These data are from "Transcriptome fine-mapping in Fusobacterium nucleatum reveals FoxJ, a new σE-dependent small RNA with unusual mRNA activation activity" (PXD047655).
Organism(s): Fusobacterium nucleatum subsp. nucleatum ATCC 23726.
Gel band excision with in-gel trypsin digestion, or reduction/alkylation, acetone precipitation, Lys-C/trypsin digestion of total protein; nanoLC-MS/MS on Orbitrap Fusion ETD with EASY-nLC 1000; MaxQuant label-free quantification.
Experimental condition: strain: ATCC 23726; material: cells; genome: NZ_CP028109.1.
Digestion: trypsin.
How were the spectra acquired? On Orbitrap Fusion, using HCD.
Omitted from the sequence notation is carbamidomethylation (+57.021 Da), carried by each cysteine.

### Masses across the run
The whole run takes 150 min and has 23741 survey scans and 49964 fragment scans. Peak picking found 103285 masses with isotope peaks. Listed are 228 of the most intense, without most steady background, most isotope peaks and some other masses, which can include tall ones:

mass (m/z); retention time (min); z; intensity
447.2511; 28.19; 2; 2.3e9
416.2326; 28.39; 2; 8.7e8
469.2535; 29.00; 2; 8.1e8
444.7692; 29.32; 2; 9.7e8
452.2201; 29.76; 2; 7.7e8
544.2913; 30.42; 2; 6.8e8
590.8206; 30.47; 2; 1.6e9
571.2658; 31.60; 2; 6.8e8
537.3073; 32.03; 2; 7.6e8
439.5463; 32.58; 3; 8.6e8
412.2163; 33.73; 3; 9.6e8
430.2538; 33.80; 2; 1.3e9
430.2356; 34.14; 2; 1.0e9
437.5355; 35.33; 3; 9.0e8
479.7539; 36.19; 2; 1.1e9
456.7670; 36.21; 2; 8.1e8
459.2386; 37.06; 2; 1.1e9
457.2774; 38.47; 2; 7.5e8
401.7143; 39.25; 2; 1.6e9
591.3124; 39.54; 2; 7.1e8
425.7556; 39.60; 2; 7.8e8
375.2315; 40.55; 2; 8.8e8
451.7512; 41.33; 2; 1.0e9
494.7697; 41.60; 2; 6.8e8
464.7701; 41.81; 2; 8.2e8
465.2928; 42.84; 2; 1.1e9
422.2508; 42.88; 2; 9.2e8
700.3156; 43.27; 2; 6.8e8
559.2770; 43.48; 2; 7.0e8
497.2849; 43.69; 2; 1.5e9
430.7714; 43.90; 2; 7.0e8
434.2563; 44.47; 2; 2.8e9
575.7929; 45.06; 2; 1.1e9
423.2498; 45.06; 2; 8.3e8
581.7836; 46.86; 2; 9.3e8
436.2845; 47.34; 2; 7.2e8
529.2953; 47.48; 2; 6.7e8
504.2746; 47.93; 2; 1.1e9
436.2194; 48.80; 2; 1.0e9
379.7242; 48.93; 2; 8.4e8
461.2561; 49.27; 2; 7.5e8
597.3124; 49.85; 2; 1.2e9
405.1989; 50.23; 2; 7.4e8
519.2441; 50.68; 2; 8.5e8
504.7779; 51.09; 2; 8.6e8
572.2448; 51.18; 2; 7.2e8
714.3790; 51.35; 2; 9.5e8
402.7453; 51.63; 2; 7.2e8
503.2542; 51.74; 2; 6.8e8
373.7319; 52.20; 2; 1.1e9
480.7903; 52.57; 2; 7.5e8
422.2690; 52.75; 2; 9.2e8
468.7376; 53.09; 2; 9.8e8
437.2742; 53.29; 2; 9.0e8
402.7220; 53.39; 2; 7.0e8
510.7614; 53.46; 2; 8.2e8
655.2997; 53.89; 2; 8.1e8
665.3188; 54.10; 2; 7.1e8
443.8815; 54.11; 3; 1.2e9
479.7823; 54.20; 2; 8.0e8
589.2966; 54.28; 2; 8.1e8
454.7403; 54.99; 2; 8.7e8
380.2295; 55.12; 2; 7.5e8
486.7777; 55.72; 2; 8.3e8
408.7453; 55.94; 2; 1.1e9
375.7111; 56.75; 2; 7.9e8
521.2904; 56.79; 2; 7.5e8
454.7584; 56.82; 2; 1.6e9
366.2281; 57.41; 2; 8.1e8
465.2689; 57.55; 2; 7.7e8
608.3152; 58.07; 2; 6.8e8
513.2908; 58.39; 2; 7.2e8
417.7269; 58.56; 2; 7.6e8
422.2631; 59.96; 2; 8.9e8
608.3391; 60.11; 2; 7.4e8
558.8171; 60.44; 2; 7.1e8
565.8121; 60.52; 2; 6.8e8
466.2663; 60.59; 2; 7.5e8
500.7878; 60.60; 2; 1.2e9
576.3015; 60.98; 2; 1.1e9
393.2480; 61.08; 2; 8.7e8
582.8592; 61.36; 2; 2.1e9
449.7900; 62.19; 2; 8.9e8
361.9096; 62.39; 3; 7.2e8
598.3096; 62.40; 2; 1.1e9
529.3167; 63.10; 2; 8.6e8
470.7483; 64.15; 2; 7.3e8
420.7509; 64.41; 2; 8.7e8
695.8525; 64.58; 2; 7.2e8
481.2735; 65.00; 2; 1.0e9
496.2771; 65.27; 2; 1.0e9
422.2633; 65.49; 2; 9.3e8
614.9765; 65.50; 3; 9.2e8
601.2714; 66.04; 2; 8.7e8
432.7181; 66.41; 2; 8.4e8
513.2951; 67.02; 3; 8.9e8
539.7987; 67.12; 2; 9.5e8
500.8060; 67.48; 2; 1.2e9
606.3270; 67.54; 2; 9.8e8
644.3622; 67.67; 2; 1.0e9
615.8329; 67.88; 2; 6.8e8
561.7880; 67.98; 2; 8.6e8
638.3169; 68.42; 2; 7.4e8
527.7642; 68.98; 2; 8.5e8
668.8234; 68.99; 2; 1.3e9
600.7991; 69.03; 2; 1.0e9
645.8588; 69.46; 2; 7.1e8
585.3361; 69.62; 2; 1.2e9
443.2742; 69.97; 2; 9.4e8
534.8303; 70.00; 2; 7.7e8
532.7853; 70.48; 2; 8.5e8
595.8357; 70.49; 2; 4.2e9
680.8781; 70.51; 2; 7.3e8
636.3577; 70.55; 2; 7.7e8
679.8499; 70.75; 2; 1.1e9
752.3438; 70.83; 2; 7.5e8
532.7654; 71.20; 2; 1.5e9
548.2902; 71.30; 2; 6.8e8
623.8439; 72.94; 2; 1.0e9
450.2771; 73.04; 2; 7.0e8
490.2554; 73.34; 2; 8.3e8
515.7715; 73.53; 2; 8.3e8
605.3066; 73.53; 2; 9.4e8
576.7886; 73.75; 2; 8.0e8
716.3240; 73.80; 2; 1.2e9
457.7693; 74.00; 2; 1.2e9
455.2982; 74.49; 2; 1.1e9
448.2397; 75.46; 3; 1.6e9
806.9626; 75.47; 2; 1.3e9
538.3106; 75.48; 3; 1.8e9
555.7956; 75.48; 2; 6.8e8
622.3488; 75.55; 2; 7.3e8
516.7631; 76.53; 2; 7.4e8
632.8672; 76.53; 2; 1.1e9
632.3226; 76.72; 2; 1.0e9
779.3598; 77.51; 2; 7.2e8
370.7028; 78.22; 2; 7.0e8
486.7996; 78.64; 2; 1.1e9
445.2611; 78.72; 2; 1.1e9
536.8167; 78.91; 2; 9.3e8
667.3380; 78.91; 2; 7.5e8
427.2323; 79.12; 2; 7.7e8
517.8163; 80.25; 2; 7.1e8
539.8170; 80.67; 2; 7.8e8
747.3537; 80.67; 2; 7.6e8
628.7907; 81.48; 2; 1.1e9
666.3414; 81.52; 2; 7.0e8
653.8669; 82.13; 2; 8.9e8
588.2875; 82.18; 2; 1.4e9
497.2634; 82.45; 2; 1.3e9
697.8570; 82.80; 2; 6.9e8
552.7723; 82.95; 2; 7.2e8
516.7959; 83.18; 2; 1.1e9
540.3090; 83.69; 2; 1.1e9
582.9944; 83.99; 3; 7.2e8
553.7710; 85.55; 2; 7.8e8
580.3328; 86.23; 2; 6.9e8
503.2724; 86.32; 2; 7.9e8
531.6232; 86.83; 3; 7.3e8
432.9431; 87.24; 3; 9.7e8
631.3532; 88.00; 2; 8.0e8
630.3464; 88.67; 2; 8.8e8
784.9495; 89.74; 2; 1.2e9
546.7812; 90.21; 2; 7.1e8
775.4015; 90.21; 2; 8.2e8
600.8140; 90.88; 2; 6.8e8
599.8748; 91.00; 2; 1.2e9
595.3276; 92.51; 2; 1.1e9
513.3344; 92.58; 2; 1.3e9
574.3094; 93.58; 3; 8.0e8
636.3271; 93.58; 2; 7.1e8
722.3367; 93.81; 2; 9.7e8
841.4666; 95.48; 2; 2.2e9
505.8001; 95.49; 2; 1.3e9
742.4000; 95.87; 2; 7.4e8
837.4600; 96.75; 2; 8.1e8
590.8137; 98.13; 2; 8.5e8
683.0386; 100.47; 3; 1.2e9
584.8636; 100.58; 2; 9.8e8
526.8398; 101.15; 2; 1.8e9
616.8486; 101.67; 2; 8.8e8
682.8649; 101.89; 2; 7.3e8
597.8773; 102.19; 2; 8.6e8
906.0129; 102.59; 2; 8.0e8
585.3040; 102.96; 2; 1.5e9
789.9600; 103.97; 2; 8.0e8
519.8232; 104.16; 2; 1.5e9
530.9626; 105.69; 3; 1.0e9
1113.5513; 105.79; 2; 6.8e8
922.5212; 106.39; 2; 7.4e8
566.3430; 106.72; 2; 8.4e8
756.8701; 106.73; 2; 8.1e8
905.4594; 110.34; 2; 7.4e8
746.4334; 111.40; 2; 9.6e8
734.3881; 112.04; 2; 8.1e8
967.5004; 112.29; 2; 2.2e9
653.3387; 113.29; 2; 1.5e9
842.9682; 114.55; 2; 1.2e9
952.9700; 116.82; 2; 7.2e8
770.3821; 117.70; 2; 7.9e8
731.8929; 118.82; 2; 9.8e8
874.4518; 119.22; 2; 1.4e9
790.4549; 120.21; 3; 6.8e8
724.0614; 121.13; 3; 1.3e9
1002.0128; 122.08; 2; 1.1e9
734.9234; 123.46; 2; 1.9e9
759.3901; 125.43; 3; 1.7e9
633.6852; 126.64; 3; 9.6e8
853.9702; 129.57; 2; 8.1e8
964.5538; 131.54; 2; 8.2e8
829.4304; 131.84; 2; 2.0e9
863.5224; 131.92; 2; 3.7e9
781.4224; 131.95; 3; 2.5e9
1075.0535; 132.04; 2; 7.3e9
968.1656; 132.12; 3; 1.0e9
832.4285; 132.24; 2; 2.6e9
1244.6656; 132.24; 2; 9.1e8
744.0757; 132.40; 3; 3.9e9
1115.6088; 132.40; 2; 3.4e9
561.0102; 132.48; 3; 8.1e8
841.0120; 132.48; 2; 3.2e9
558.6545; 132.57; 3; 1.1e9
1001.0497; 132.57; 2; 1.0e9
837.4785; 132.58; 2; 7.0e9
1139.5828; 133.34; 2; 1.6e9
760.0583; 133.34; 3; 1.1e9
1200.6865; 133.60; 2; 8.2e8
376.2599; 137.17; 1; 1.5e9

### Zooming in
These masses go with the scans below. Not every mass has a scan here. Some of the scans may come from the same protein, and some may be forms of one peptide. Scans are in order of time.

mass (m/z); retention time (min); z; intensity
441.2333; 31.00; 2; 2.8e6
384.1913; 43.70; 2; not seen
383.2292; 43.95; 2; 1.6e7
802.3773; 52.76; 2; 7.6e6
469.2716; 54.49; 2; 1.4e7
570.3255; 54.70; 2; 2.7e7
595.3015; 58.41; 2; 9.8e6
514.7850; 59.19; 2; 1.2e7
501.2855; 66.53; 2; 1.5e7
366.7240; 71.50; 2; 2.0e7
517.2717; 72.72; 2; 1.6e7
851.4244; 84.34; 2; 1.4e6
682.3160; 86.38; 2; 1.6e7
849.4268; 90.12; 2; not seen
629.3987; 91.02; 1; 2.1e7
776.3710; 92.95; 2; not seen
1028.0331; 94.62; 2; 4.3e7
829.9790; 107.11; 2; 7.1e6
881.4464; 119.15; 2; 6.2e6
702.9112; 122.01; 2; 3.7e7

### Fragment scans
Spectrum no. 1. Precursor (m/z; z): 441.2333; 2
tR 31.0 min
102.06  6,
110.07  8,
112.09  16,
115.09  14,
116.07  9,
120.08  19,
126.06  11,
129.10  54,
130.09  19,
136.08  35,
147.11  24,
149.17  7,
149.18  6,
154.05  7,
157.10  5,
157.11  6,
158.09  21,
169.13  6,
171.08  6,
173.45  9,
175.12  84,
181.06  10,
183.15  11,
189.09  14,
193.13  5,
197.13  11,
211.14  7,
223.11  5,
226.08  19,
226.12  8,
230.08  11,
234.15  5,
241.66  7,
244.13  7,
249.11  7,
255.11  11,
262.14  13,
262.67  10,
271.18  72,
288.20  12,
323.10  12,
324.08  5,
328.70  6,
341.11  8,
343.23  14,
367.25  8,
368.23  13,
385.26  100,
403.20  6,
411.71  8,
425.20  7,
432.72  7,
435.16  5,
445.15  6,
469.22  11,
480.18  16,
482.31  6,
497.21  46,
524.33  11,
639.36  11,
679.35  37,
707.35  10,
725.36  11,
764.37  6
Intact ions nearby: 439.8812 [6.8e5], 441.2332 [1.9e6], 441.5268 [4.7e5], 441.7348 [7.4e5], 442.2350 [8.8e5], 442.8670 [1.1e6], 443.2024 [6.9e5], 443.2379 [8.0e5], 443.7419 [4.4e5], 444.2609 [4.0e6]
Assigned peaks:
112.09,Imm-R-NH3
157.11,y1-H2O
158.09,y1-NH3
175.12,y1
183.15,int(PL-CO)
211.14,int(PL)
226.08,b2
230.08,int(ND)
249.11,b4 2+
262.67,y4-NH3 2+
271.18,y4 2+
288.20,y2
323.10,b3-H2O
324.08,b3-NH3
328.70,y5 2+
341.11,b3
367.25,y3-H2O
368.23,y3-NH3
385.26,y3
432.72,precursor-NH3 2+
469.22,a4
480.18,b4-NH3
497.21,b4
524.33,y4-NH3
639.36,y5-NH3
679.35,a6
707.35,b6
Matches:
  (pyro)-QNDRPLR (0.99)

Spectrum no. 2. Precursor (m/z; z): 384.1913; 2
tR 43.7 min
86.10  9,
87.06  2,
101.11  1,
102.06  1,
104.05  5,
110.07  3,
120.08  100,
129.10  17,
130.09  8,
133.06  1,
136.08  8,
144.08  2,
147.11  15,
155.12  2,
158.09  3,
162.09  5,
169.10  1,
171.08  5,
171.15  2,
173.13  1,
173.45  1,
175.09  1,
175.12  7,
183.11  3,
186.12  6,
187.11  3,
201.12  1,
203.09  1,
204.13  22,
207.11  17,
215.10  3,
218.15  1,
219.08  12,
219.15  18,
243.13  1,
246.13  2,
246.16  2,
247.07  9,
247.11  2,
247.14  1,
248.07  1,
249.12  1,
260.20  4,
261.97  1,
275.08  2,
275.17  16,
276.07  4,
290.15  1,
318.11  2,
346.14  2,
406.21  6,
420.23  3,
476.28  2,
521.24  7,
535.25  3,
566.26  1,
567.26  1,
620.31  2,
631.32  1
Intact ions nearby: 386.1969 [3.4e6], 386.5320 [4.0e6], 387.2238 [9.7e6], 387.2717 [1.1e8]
Assigned peaks:
101.11,Imm-K
104.05,Imm-M
120.08,Imm-F
129.10,y1-H2O
130.09,y1-NH3
147.11,y1
175.09,int(MA-CO)
186.12,y2-H2O
187.11,y2-NH3
203.09,int(MA)
204.13,y2
215.10,int(VD)
219.08,int(DM-CO)
219.15,a2
247.07,int(DM)
247.14,b2
275.17,y3
318.11,int(DMA)
346.14,int(VDM)
406.21,y4
521.24,y5
620.31,y6
Matches:
  FVDMAGK (0.99)

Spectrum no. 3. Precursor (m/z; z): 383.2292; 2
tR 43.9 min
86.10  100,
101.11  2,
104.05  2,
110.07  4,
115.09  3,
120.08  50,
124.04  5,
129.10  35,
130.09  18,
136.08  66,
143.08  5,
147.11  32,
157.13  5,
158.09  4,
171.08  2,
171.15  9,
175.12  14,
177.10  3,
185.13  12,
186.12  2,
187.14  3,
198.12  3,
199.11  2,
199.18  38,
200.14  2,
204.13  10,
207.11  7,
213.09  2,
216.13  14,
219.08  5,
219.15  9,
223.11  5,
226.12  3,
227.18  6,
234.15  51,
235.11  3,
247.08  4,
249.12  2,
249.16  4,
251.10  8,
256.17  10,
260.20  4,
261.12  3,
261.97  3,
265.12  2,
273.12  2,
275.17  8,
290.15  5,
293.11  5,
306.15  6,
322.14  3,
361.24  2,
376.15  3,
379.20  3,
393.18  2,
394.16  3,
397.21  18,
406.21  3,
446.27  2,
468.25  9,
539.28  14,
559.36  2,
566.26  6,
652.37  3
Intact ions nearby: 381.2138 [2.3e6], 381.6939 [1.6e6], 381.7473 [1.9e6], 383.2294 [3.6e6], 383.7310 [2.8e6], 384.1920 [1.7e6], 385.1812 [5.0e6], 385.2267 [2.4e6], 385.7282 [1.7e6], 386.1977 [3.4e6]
Assigned peaks:
86.10,Imm-L/I
101.11,Imm-K
115.09,int(AA-CO)
129.10,y1-H2O
130.09,y1-NH3
136.08,Imm-Y
143.08,int(AA)
147.11,y1
157.13,int(LA-CO)
185.13,int(LA)
199.18,a2
207.11,int(AY-CO)
216.13,y2-H2O
223.11,int(YS-CO)
227.18,b2
234.15,y2
235.11,int(AY)
251.10,int(YS)
256.17,int(LAA)
306.15,int(AAY)
322.14,int(AYS)
379.20,y3-H2O
393.18,int(AAYS)
397.21,y3
468.25,y4
539.28,y5
652.37,y6
Matches:
  LLAAYSK (0.99)

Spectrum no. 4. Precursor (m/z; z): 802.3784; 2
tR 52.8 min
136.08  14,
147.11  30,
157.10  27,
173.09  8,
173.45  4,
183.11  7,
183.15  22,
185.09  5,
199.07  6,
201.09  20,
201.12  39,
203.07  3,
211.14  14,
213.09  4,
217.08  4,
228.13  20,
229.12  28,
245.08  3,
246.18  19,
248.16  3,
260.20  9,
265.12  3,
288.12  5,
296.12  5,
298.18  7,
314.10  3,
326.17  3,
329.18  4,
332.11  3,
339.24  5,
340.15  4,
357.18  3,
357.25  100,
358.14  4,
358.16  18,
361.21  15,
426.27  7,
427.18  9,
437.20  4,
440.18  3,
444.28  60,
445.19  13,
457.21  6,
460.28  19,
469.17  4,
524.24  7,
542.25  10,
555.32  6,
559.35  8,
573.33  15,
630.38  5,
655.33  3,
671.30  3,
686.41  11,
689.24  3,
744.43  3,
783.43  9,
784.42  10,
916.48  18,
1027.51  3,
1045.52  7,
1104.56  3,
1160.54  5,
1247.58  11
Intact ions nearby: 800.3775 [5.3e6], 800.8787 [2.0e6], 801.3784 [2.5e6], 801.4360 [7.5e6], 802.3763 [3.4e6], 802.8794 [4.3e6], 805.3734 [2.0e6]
Assigned peaks:
147.11,y1
157.10,b2
228.13,b3
246.18,y2
288.12,int(AES)
314.10,int(ESD-H2O)
329.18,a4
332.11,int(ESD)
357.18,b4
358.14,int(N(deam)GNA)
361.21,y3
460.28,y4
559.35,y5
630.38,y6
744.43,y7
784.42,y8-NH3
916.48,y9
1027.51,y10-H2O
1045.52,y10
1160.54,y11
1247.58,y12
Matches:
  GVAESDEN(deam)GNAVVDVK (0.98)

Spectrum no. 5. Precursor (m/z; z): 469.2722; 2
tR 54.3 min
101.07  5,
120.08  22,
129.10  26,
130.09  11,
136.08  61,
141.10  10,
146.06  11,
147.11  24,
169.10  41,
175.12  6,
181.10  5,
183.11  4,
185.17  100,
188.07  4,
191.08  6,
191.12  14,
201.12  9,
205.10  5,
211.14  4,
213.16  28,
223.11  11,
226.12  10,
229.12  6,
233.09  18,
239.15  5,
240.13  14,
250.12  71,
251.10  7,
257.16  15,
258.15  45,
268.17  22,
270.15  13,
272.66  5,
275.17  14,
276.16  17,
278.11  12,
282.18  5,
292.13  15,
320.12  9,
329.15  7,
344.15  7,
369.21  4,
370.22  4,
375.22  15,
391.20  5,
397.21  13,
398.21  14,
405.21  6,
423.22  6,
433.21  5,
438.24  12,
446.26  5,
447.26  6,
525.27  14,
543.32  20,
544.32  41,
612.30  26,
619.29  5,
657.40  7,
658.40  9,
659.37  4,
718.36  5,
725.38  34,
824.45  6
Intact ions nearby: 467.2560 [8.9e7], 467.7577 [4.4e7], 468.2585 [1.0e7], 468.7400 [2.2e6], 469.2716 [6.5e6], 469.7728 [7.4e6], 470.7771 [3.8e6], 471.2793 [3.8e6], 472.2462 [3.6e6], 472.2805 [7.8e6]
Assigned peaks:
101.07,Imm-Q
129.10,y1-H2O
130.09,y1-NH3
136.08,Imm-Y
147.11,y1
185.17,a2
213.16,b2
257.16,y2-H2O
258.15,y2-NH3
275.17,y2
438.24,y3
525.27,y4
612.30,y5
725.38,y6
824.45,y7
Matches:
  LVLSSYQK (0.99)

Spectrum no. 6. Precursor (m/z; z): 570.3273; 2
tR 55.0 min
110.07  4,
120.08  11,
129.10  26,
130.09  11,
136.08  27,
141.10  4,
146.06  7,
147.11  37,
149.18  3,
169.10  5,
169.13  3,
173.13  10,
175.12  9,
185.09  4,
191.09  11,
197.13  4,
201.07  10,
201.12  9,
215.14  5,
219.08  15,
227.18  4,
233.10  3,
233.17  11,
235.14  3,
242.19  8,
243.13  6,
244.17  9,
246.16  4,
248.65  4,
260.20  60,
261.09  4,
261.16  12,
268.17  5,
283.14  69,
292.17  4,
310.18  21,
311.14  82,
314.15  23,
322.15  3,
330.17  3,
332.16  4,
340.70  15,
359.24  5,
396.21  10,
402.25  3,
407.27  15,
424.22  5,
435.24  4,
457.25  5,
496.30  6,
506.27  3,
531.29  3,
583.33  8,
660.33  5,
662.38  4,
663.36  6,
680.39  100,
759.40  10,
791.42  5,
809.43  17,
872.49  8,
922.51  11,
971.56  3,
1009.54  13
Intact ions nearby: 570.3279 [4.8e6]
Assigned peaks:
141.10,a2
169.10,b2
175.12,y1
268.17,b3
531.29,y5
660.33,y6
759.40,y7
872.49,y8
971.56,y9
Matches:
  APVIVETSAPR (0.90)
Apparently also in the isolation window: MSLEPSHLAR, 2+, precursor 570.80. Ions: b2 219.08, y2 246.16, b3 332.16, y3 359.24, y4 496.30, y5 583.33, y6 680.39, y7 809.43, y8 922.51, y9 1009.54

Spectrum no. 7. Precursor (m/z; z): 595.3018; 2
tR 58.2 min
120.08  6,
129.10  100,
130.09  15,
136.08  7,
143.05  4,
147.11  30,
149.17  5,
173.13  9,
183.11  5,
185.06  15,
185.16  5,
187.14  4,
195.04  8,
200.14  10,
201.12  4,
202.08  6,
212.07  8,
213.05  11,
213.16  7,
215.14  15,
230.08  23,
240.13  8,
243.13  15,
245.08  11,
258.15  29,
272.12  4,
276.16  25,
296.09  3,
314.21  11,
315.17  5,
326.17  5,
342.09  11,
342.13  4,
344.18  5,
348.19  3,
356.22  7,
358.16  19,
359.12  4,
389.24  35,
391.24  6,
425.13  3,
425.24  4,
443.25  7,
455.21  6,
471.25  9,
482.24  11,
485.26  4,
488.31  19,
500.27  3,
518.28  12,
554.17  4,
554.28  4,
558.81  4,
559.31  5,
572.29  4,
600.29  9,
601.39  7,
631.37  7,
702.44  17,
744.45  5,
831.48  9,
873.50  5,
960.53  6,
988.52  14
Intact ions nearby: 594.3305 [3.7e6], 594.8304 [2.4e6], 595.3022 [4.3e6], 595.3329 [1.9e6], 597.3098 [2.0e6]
Assigned peaks:
129.10,y1-H2O
130.09,y1-NH3
147.11,y1
202.08,a2
212.07,b2-H2O
213.05,b2-NH3
230.08,b2
258.15,y2-H2O
276.16,y2
314.21,int(TIV)
326.17,int(ETI-H2O)
342.09,b3-NH3
344.18,int(ETI)
359.12,b3
389.24,y3
443.25,int(ETIV)
488.31,y4
601.39,y5
702.44,y6
831.48,y7
960.53,y8
Matches:
  DNEETIVIEK (0.99)
Apparently also in the isolation window: AKDELIEIEK, 2+, precursor 594.33. Ions: b2 200.14, b3 315.17, y4 518.28, y5 631.37, y6 744.45, y7 873.50, y8 988.52

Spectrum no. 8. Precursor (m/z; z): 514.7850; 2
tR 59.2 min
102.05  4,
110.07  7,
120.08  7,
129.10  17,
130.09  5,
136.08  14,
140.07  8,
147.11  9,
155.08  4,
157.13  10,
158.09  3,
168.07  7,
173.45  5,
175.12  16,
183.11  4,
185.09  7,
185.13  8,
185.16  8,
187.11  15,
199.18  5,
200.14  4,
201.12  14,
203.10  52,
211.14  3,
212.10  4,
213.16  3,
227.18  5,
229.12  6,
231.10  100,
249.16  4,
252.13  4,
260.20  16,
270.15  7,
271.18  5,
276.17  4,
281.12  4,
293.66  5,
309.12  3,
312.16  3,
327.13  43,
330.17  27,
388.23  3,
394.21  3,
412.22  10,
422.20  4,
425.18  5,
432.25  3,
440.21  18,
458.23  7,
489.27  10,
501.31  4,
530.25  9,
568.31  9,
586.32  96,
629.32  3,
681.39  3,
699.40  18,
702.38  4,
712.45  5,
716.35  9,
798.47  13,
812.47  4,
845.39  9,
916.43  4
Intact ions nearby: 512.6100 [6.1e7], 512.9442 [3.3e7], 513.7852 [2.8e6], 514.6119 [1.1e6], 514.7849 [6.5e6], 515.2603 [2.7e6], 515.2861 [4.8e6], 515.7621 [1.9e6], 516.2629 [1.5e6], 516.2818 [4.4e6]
Assigned peaks:
102.05,Imm-E
129.10,y1-H2O
130.09,y1-NH3
147.11,y1
155.08,int(PG)
185.16,int(VL-CO)
201.12,int(EV-CO)
203.10,a2
211.14,int(LP)
212.10,int(PGG)
213.16,int(VL)
229.12,int(EV)
231.10,b2
260.20,y2
293.66,y6 2+
312.16,b3-H2O
327.13,int(PGGD)
330.17,b3
432.25,y4
440.21,int(PGGDL)
489.27,y5
568.31,y6-H2O
586.32,y6
681.39,y7-H2O
699.40,y7
798.47,y8
Matches:
  TEVLPGGDLK (0.99)

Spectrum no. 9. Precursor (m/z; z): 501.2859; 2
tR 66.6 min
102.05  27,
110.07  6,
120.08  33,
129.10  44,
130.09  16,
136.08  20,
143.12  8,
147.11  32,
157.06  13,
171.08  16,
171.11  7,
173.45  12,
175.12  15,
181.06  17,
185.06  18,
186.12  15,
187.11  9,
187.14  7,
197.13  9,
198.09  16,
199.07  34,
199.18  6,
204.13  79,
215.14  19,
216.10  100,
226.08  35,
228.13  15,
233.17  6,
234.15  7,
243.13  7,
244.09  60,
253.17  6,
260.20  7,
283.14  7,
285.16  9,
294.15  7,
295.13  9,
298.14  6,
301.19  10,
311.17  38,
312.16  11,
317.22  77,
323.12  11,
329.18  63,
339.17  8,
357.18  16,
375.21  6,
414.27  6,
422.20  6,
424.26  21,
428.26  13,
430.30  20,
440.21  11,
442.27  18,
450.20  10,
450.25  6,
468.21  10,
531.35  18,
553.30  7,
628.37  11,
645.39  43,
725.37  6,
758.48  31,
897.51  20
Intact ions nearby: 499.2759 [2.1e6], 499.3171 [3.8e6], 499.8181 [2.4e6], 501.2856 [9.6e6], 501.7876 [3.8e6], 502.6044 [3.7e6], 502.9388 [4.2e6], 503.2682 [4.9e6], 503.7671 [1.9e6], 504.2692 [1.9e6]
Assigned peaks:
102.05,Imm-E
129.10,y1-H2O
130.09,y1-NH3
143.12,int(IG-CO)
147.11,y1
171.11,int(IG)
186.12,y2-H2O
187.11,y2-NH3
187.14,int(TI-CO)
197.13,int(TI-H2O)
204.13,y2
215.14,int(TI)
216.10,a2
226.08,b2-H2O
228.13,int(IN)
243.13,int(EI)
244.09,b2
317.22,y3
329.18,a3
339.17,b3-H2O
357.18,b3
430.30,y4
442.27,int(INTI)
531.35,y5
628.37,y6-NH3
645.39,y6
758.48,y7
Matches:
  NEINTIIGK (0.98)

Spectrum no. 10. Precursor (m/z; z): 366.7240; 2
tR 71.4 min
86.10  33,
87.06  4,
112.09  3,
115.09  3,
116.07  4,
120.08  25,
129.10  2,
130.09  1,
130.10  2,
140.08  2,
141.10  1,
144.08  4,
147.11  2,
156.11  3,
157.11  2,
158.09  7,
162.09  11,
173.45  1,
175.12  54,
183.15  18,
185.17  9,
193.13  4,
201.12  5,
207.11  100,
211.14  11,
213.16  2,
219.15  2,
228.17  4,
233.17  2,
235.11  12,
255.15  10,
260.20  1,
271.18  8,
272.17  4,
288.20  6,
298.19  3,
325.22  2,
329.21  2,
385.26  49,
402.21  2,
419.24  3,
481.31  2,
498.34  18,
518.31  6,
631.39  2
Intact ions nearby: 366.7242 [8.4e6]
Assigned peaks: no ion series assigned
Matches: no peptide assigned

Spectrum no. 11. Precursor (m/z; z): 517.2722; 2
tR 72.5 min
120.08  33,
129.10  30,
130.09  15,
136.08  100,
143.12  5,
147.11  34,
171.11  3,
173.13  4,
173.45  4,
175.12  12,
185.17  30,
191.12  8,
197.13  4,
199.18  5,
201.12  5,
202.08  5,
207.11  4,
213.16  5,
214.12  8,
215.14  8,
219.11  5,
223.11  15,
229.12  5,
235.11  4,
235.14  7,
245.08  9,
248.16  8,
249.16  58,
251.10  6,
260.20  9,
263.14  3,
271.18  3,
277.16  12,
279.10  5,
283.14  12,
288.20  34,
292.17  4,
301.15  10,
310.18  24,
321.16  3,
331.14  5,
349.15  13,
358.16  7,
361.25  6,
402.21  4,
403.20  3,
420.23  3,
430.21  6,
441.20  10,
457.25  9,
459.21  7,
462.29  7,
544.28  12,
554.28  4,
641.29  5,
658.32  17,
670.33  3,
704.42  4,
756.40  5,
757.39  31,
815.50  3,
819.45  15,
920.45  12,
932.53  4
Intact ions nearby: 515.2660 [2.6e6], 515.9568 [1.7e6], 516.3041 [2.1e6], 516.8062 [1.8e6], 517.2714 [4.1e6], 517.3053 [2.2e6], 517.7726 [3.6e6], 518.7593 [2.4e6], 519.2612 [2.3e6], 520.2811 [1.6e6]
Assigned peaks:
120.08,Imm-F
129.10,y1-H2O
130.09,y1-NH3
136.08,Imm-Y
147.11,y1
202.08,int(NS)
207.11,int(SF-CO)
214.12,int(VN)
235.11,int(SF)
235.14,int(YV-CO)
249.16,a2
263.14,int(YV)
277.16,b2
283.14,int(VNS-H2O)
292.17,y2-H2O
301.15,int(VNS)
310.18,y2
331.14,int(NSF-H2O)
349.15,int(NSF)
457.25,y3
544.28,y4
641.29,y5-NH3
658.32,y5
757.39,y6
920.45,y7
Matches:
  LYVNSFYK (0.99)
Apparently also in the isolation window: VLDELTLTK, 2+, precursor 516.30. Ions: b2 213.16, y2 248.16, y3 361.25, y4 462.29, y6 704.42, y7 819.45, y8 932.53

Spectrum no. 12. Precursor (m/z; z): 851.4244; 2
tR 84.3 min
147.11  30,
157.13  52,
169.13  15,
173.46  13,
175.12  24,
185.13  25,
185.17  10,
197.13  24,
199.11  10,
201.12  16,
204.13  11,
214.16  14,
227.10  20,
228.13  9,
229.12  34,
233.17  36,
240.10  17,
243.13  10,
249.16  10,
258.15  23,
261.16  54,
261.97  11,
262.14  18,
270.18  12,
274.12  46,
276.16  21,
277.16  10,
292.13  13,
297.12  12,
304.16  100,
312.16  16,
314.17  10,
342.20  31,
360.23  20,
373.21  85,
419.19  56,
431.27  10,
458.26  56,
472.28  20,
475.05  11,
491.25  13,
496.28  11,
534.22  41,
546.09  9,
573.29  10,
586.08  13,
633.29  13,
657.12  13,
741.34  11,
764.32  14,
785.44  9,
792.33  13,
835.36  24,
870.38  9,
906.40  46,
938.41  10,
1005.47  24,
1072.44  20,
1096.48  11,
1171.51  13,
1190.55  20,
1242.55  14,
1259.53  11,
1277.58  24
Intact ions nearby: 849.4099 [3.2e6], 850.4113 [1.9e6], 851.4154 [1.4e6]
Assigned peaks:
147.11,y1
233.17,a2
258.15,y2-H2O
261.16,b2
276.16,y2
360.23,b3
491.25,y5
741.34,y7
870.38,y8
1072.44,y10
1171.51,y11
1242.55,y12
Matches:
  LFVVAVSDESYGSAEK isolated at M+1 (0.99)

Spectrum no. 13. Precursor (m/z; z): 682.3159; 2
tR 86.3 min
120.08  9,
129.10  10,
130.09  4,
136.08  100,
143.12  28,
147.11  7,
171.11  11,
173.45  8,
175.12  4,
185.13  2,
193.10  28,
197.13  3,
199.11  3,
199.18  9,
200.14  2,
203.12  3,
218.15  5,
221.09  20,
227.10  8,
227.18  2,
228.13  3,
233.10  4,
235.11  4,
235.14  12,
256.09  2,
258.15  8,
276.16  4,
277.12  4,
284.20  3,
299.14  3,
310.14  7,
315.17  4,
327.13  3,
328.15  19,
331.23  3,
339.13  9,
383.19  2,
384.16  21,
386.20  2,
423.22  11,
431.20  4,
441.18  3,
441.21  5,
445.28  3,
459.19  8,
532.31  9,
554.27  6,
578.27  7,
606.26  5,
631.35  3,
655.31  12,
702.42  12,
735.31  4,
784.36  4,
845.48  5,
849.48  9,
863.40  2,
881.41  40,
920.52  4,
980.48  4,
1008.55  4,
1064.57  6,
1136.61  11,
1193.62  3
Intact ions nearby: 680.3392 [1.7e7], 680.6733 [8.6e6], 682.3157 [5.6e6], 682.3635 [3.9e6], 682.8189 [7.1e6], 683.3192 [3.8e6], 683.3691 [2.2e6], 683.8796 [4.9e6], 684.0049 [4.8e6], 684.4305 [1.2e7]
Assigned peaks:
120.08,Imm-F
129.10,y1-H2O
130.09,y1-NH3
136.08,Imm-Y
147.11,y1
193.10,a2
197.13,int(VP)
199.11,int(PE-CO)
221.09,b2
227.10,int(PE)
233.10,int(TM)
258.15,y2-H2O
276.16,y2
277.12,int(FE)
310.14,int(PET-H2O)
328.15,int(PET)
384.16,b3
423.22,y3
441.21,y7 2+
459.19,int(PETM)
554.27,y4
606.26,int(PETMF)
655.31,y5
735.31,int(PETMFE)
784.36,y6
863.40,y7-H2O
881.41,y7
980.48,y8
Matches:
  GYYVPETMFEK (0.99)
Apparently also in the isolation window: IIGAYTLTQNLR, 2+, precursor 681.89. Ions: y1 175.12, b2 227.18, b3 284.20, y5 631.35, y7 845.48, y8 1008.55, y10 1136.61

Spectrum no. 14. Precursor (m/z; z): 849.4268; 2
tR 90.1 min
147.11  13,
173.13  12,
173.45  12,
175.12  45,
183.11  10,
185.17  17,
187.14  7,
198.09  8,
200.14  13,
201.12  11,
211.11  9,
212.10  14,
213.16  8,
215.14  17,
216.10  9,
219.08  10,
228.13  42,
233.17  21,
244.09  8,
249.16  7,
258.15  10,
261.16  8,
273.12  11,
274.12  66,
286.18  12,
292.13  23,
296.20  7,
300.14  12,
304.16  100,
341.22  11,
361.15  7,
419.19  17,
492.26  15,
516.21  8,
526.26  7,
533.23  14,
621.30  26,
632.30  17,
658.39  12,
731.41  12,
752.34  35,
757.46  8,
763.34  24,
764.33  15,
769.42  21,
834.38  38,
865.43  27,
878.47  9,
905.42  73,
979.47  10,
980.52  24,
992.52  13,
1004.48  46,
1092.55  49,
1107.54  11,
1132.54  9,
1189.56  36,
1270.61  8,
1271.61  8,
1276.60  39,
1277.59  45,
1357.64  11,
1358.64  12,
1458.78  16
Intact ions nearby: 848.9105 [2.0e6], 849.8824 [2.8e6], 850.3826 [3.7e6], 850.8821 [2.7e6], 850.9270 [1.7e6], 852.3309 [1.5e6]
Assigned peaks:
175.12,y1
185.17,a2
213.16,b2
304.16,y2
341.22,b3
731.41,y6
878.47,y7
992.52,y8
1107.54,y9
1270.61,y10
1271.61,y10 iso1
1357.64,y11
1358.64,y11 iso1
Matches:
  LVQSYDNFSNIIER (0.99)
Apparently also in the isolation window: GSFMSGQVAAMVNDER, 2+, precursor 849.88. Ions: b3 292.13, y3 419.19, y4 533.23, y5 632.30, y6 763.34, y7 834.38, y8 905.42, y9 1004.48, y10 1132.54, y11 1189.56, y12 1276.60

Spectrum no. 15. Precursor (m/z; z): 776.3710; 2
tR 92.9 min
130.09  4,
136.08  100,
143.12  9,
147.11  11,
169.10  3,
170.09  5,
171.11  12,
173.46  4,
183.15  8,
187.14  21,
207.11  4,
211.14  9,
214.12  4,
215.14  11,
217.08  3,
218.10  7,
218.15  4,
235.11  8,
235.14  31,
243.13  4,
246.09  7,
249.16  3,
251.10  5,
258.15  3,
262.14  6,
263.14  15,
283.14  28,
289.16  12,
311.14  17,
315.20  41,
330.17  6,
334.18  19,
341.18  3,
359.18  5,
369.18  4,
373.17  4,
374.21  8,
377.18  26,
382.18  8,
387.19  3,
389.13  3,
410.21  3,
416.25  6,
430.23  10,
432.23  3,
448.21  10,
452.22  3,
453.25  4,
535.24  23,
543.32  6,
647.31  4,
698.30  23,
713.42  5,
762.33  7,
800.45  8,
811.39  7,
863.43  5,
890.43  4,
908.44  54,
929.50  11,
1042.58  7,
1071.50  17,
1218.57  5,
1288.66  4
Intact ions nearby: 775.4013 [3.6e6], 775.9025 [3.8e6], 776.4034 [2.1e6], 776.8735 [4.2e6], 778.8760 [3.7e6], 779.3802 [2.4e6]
Assigned peaks:
130.09,y1-NH3
136.08,Imm-Y
143.12,a2
147.11,y1
171.11,b2
183.15,int(PL-CO)
207.11,int(AY-CO)
211.14,int(PL)
235.11,int(AY)
251.10,int(YS)
262.14,y2
283.14,int(YF-CO)
311.14,int(YF)
334.18,b3
373.17,y3-H2O
374.21,int(YPL)
382.18,int(AYF)
389.13,int(SGED)
448.21,y4
535.24,y5
647.31,int(PLYSGE)
698.30,y6
811.39,y7
890.43,y8-H2O
908.44,y8
1071.50,y9
1218.57,y10
Matches:
  VAYFYPLYSGEDK (0.99)

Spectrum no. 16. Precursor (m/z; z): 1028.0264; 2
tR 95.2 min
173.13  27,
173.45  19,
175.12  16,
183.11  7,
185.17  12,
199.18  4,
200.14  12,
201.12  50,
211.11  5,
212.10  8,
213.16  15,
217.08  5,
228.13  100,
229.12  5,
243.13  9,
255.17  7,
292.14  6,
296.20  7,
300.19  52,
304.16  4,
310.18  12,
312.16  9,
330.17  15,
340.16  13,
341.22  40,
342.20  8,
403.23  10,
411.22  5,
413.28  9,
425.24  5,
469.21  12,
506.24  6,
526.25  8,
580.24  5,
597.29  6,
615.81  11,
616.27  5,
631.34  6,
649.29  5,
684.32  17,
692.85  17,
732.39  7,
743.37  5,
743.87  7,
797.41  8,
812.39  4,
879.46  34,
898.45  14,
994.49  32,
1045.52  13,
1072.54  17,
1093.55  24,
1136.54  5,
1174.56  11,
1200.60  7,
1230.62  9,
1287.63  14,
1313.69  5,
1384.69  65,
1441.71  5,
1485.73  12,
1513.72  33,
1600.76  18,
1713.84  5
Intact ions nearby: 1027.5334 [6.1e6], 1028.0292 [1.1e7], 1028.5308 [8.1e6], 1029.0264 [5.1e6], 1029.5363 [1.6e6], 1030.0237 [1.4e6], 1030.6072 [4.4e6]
Assigned peaks:
173.13,a2
183.11,b2-H2O
201.12,b2
300.19,b3
310.18,y2
340.16,int(PNQ)
342.20,int(VLE)
413.28,b4
469.21,int(EPNQ)
526.25,y4
597.29,y5
616.27,int(PNQEF)
684.32,y6
797.41,y7
898.45,y8
1045.52,y9
1174.56,y10
1513.72,y13
Matches:
  SIVLEPNQEFTLSASEYK (0.90)
Apparently also in the isolation window: INIIDTPGHVDFTVEVER, 2+, precursor 1027.53. Ions: y1 175.12, b2 228.13, y2 304.16, b3 341.22, y3 403.23, y5 631.34, y6 732.39, y7 879.46, y8 994.49, y9 1093.55, y10 1230.62, y11 1287.63, y12 1384.69, y13 1485.73, y14 1600.76, y15 1713.84

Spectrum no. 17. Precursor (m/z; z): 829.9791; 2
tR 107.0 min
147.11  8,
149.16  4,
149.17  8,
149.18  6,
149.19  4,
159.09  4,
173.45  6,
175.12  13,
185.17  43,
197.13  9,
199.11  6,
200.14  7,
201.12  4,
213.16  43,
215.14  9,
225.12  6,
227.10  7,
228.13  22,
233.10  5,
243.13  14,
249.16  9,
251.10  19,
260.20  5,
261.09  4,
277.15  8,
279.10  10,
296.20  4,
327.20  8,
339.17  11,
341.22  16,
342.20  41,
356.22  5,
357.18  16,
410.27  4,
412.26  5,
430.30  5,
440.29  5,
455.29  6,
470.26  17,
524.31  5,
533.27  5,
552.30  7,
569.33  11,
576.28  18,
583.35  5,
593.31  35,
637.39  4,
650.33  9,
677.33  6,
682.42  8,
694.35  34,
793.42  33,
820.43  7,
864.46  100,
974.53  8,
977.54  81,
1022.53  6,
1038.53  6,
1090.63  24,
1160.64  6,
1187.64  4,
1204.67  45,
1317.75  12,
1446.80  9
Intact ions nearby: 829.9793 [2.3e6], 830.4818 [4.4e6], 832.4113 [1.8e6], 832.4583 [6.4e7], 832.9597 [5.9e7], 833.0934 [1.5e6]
Assigned peaks:
175.12,y1
185.17,a2
199.11,int(TP)
200.14,int(IN-CO)
201.12,int(VT)
213.16,b2
215.14,int(IE-CO)
225.12,int(IE-H2O)
228.13,int(IN)
243.13,int(IE)
339.17,int(EIN-H2O)
341.22,int(INL)
342.20,b3
356.22,int(IEI)
357.18,int(EIN)
412.26,int(NLIA)
455.29,b4
470.26,int(IEIN)
552.30,b5-NH3
569.33,b5
576.28,y5-NH3
593.31,y5
677.33,y6-NH3
682.42,b6
694.35,y6
793.42,y7
864.46,y8
977.54,y9
1090.63,y10
1187.64,y11-NH3
1204.67,y11
1317.75,y12
1446.80,y13
Matches:
  VIEINLIAVTPGTYR (0.99)

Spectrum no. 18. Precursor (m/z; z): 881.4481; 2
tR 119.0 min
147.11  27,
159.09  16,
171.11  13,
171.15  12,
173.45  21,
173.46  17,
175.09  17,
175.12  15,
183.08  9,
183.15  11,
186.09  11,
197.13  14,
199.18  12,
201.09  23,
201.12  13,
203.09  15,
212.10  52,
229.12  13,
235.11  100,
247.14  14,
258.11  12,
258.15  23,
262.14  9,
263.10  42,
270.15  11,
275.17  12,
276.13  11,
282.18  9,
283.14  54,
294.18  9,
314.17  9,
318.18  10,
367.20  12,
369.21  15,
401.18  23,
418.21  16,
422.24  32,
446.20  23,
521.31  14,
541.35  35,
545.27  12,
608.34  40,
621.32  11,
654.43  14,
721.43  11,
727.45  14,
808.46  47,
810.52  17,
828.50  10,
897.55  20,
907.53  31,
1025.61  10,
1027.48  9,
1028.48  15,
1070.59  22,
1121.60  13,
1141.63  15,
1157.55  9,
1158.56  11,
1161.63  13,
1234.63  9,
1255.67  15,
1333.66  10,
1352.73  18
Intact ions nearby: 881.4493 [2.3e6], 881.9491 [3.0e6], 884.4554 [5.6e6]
Assigned peaks:
147.11,y1
235.11,a2
258.15,y2-NH3
263.10,b2
275.17,y2
283.14,int(PNA)
422.24,y3
446.20,int(PNAY)
521.31,y4
545.27,int(PNAYV)
608.34,y5
721.43,y6
808.46,y7
907.53,y8
1070.59,y9
1141.63,y10
1255.67,y11
1352.73,y12
Matches:
  DFFPNAYVSISVFQK (0.99)

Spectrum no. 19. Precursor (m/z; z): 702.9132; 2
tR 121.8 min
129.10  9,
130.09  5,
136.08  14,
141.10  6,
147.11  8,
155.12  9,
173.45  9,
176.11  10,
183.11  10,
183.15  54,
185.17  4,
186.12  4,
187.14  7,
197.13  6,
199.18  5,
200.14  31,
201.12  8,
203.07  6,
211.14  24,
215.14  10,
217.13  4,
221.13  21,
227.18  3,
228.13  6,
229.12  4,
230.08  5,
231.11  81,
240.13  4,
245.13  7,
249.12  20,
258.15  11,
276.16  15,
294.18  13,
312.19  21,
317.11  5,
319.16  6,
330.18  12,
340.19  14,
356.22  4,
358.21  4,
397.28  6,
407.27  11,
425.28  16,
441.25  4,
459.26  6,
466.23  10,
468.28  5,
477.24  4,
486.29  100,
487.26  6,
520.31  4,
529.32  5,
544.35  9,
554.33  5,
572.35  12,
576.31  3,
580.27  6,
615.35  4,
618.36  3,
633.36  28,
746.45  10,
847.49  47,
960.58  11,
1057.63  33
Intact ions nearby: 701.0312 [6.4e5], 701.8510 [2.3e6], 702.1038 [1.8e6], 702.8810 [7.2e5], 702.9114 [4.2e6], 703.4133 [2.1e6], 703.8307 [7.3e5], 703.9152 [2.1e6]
Assigned peaks:
129.10,y1-H2O
130.09,y1-NH3
147.11,y1
183.11,int(TV-H2O)
183.15,int(PI-CO)
187.14,int(IT-CO)
197.13,int(VP)
201.12,int(TV)
211.14,int(PI)
215.14,int(IT)
217.13,int(FP-CO)
221.13,a2
231.11,b2-H2O
245.13,int(FP)
249.12,b2
258.15,y2-H2O
276.16,y2
294.18,int(PIT-H2O)
312.19,int(PIT)
330.18,b3-H2O
340.19,int(PIE)
358.21,int(LFP)
425.28,int(PITL)
459.26,int(TLFP)
468.28,y4-H2O
486.29,y4
487.26,int(FPIE)
520.31,y9-H2O 2+
529.32,y9 2+
572.35,int(PITLF)
615.35,y5-H2O
633.36,y5
746.45,y6
847.49,y7
960.58,y8
1057.63,y9
Matches:
  FTVPITLFPIEK (0.99)

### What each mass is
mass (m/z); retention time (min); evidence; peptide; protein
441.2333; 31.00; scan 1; (pyro)-QNDRPLR; Alpha-2-macroglobulin family protein (D5RAI8)
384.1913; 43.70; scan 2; FVDMAGK; Alpha-2-macroglobulin family protein (D5RAI8)
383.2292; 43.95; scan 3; LLAAYSK; Alpha-2-macroglobulin family protein (D5RAI8)
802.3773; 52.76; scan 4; GVAESDEN(deam)GNAVVDVK; Alpha-2-macroglobulin family protein (D5RAI8)
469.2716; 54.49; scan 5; LVLSSYQK; Alpha-2-macroglobulin family protein (D5RAI8)
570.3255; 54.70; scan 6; APVIVETSAPR; Alpha-2-macroglobulin family protein (D5RAI8)
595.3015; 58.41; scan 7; DNEETIVIEK; Alpha-2-macroglobulin family protein (D5RAI8)
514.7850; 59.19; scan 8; TEVLPGGDLK; Alpha-2-macroglobulin family protein (D5RAI8)
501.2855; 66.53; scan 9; NEINTIIGK; Alpha-2-macroglobulin family protein (D5RAI8)
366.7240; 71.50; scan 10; unknown; -
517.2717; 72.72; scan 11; LYVNSFYK; Alpha-2-macroglobulin family protein (D5RAI8)
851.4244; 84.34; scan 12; LFVVAVSDESYGSAEK isolated at M+1; Alpha-2-macroglobulin family protein (D5RAI8)
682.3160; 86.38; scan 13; GYYVPETMFEK; Alpha-2-macroglobulin family protein (D5RAI8)
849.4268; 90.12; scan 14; LVQSYDNFSNIIER; Alpha-2-macroglobulin family protein (D5RAI8)
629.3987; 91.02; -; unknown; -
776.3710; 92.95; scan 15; VAYFYPLYSGEDK; Alpha-2-macroglobulin family protein (D5RAI8)
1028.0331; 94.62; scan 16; SIVLEPNQEFTLSASEYK; Alpha-2-macroglobulin family protein (D5RAI8)
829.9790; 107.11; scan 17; VIEINLIAVTPGTYR; Alpha-2-macroglobulin family protein (D5RAI8)
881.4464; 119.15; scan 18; DFFPNAYVSISVFQK; Alpha-2-macroglobulin family protein (D5RAI8)
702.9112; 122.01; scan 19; FTVPITLFPIEK; Alpha-2-macroglobulin family protein (D5RAI8)

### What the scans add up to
- Scans 1, 2, 3, 4, 5, 6, 7, 8, 9, 11, 12, 13, 14, 15, 16, 17, 18 and 19: 18 peptides of Alpha-2-macroglobulin family protein (HMPREF0397_0223, D5RAI8). These scans cover residues 784-808, 813-819, 843-852, 896-909, 962-977, 987-1002, 1008-1018, 1026-1037, 1113-1130, 1141-1148, 1194-1202, 1241-1251, 1304-1310, 1441-1448, 1469-1475 and 1564-1591 of its 1618 residues.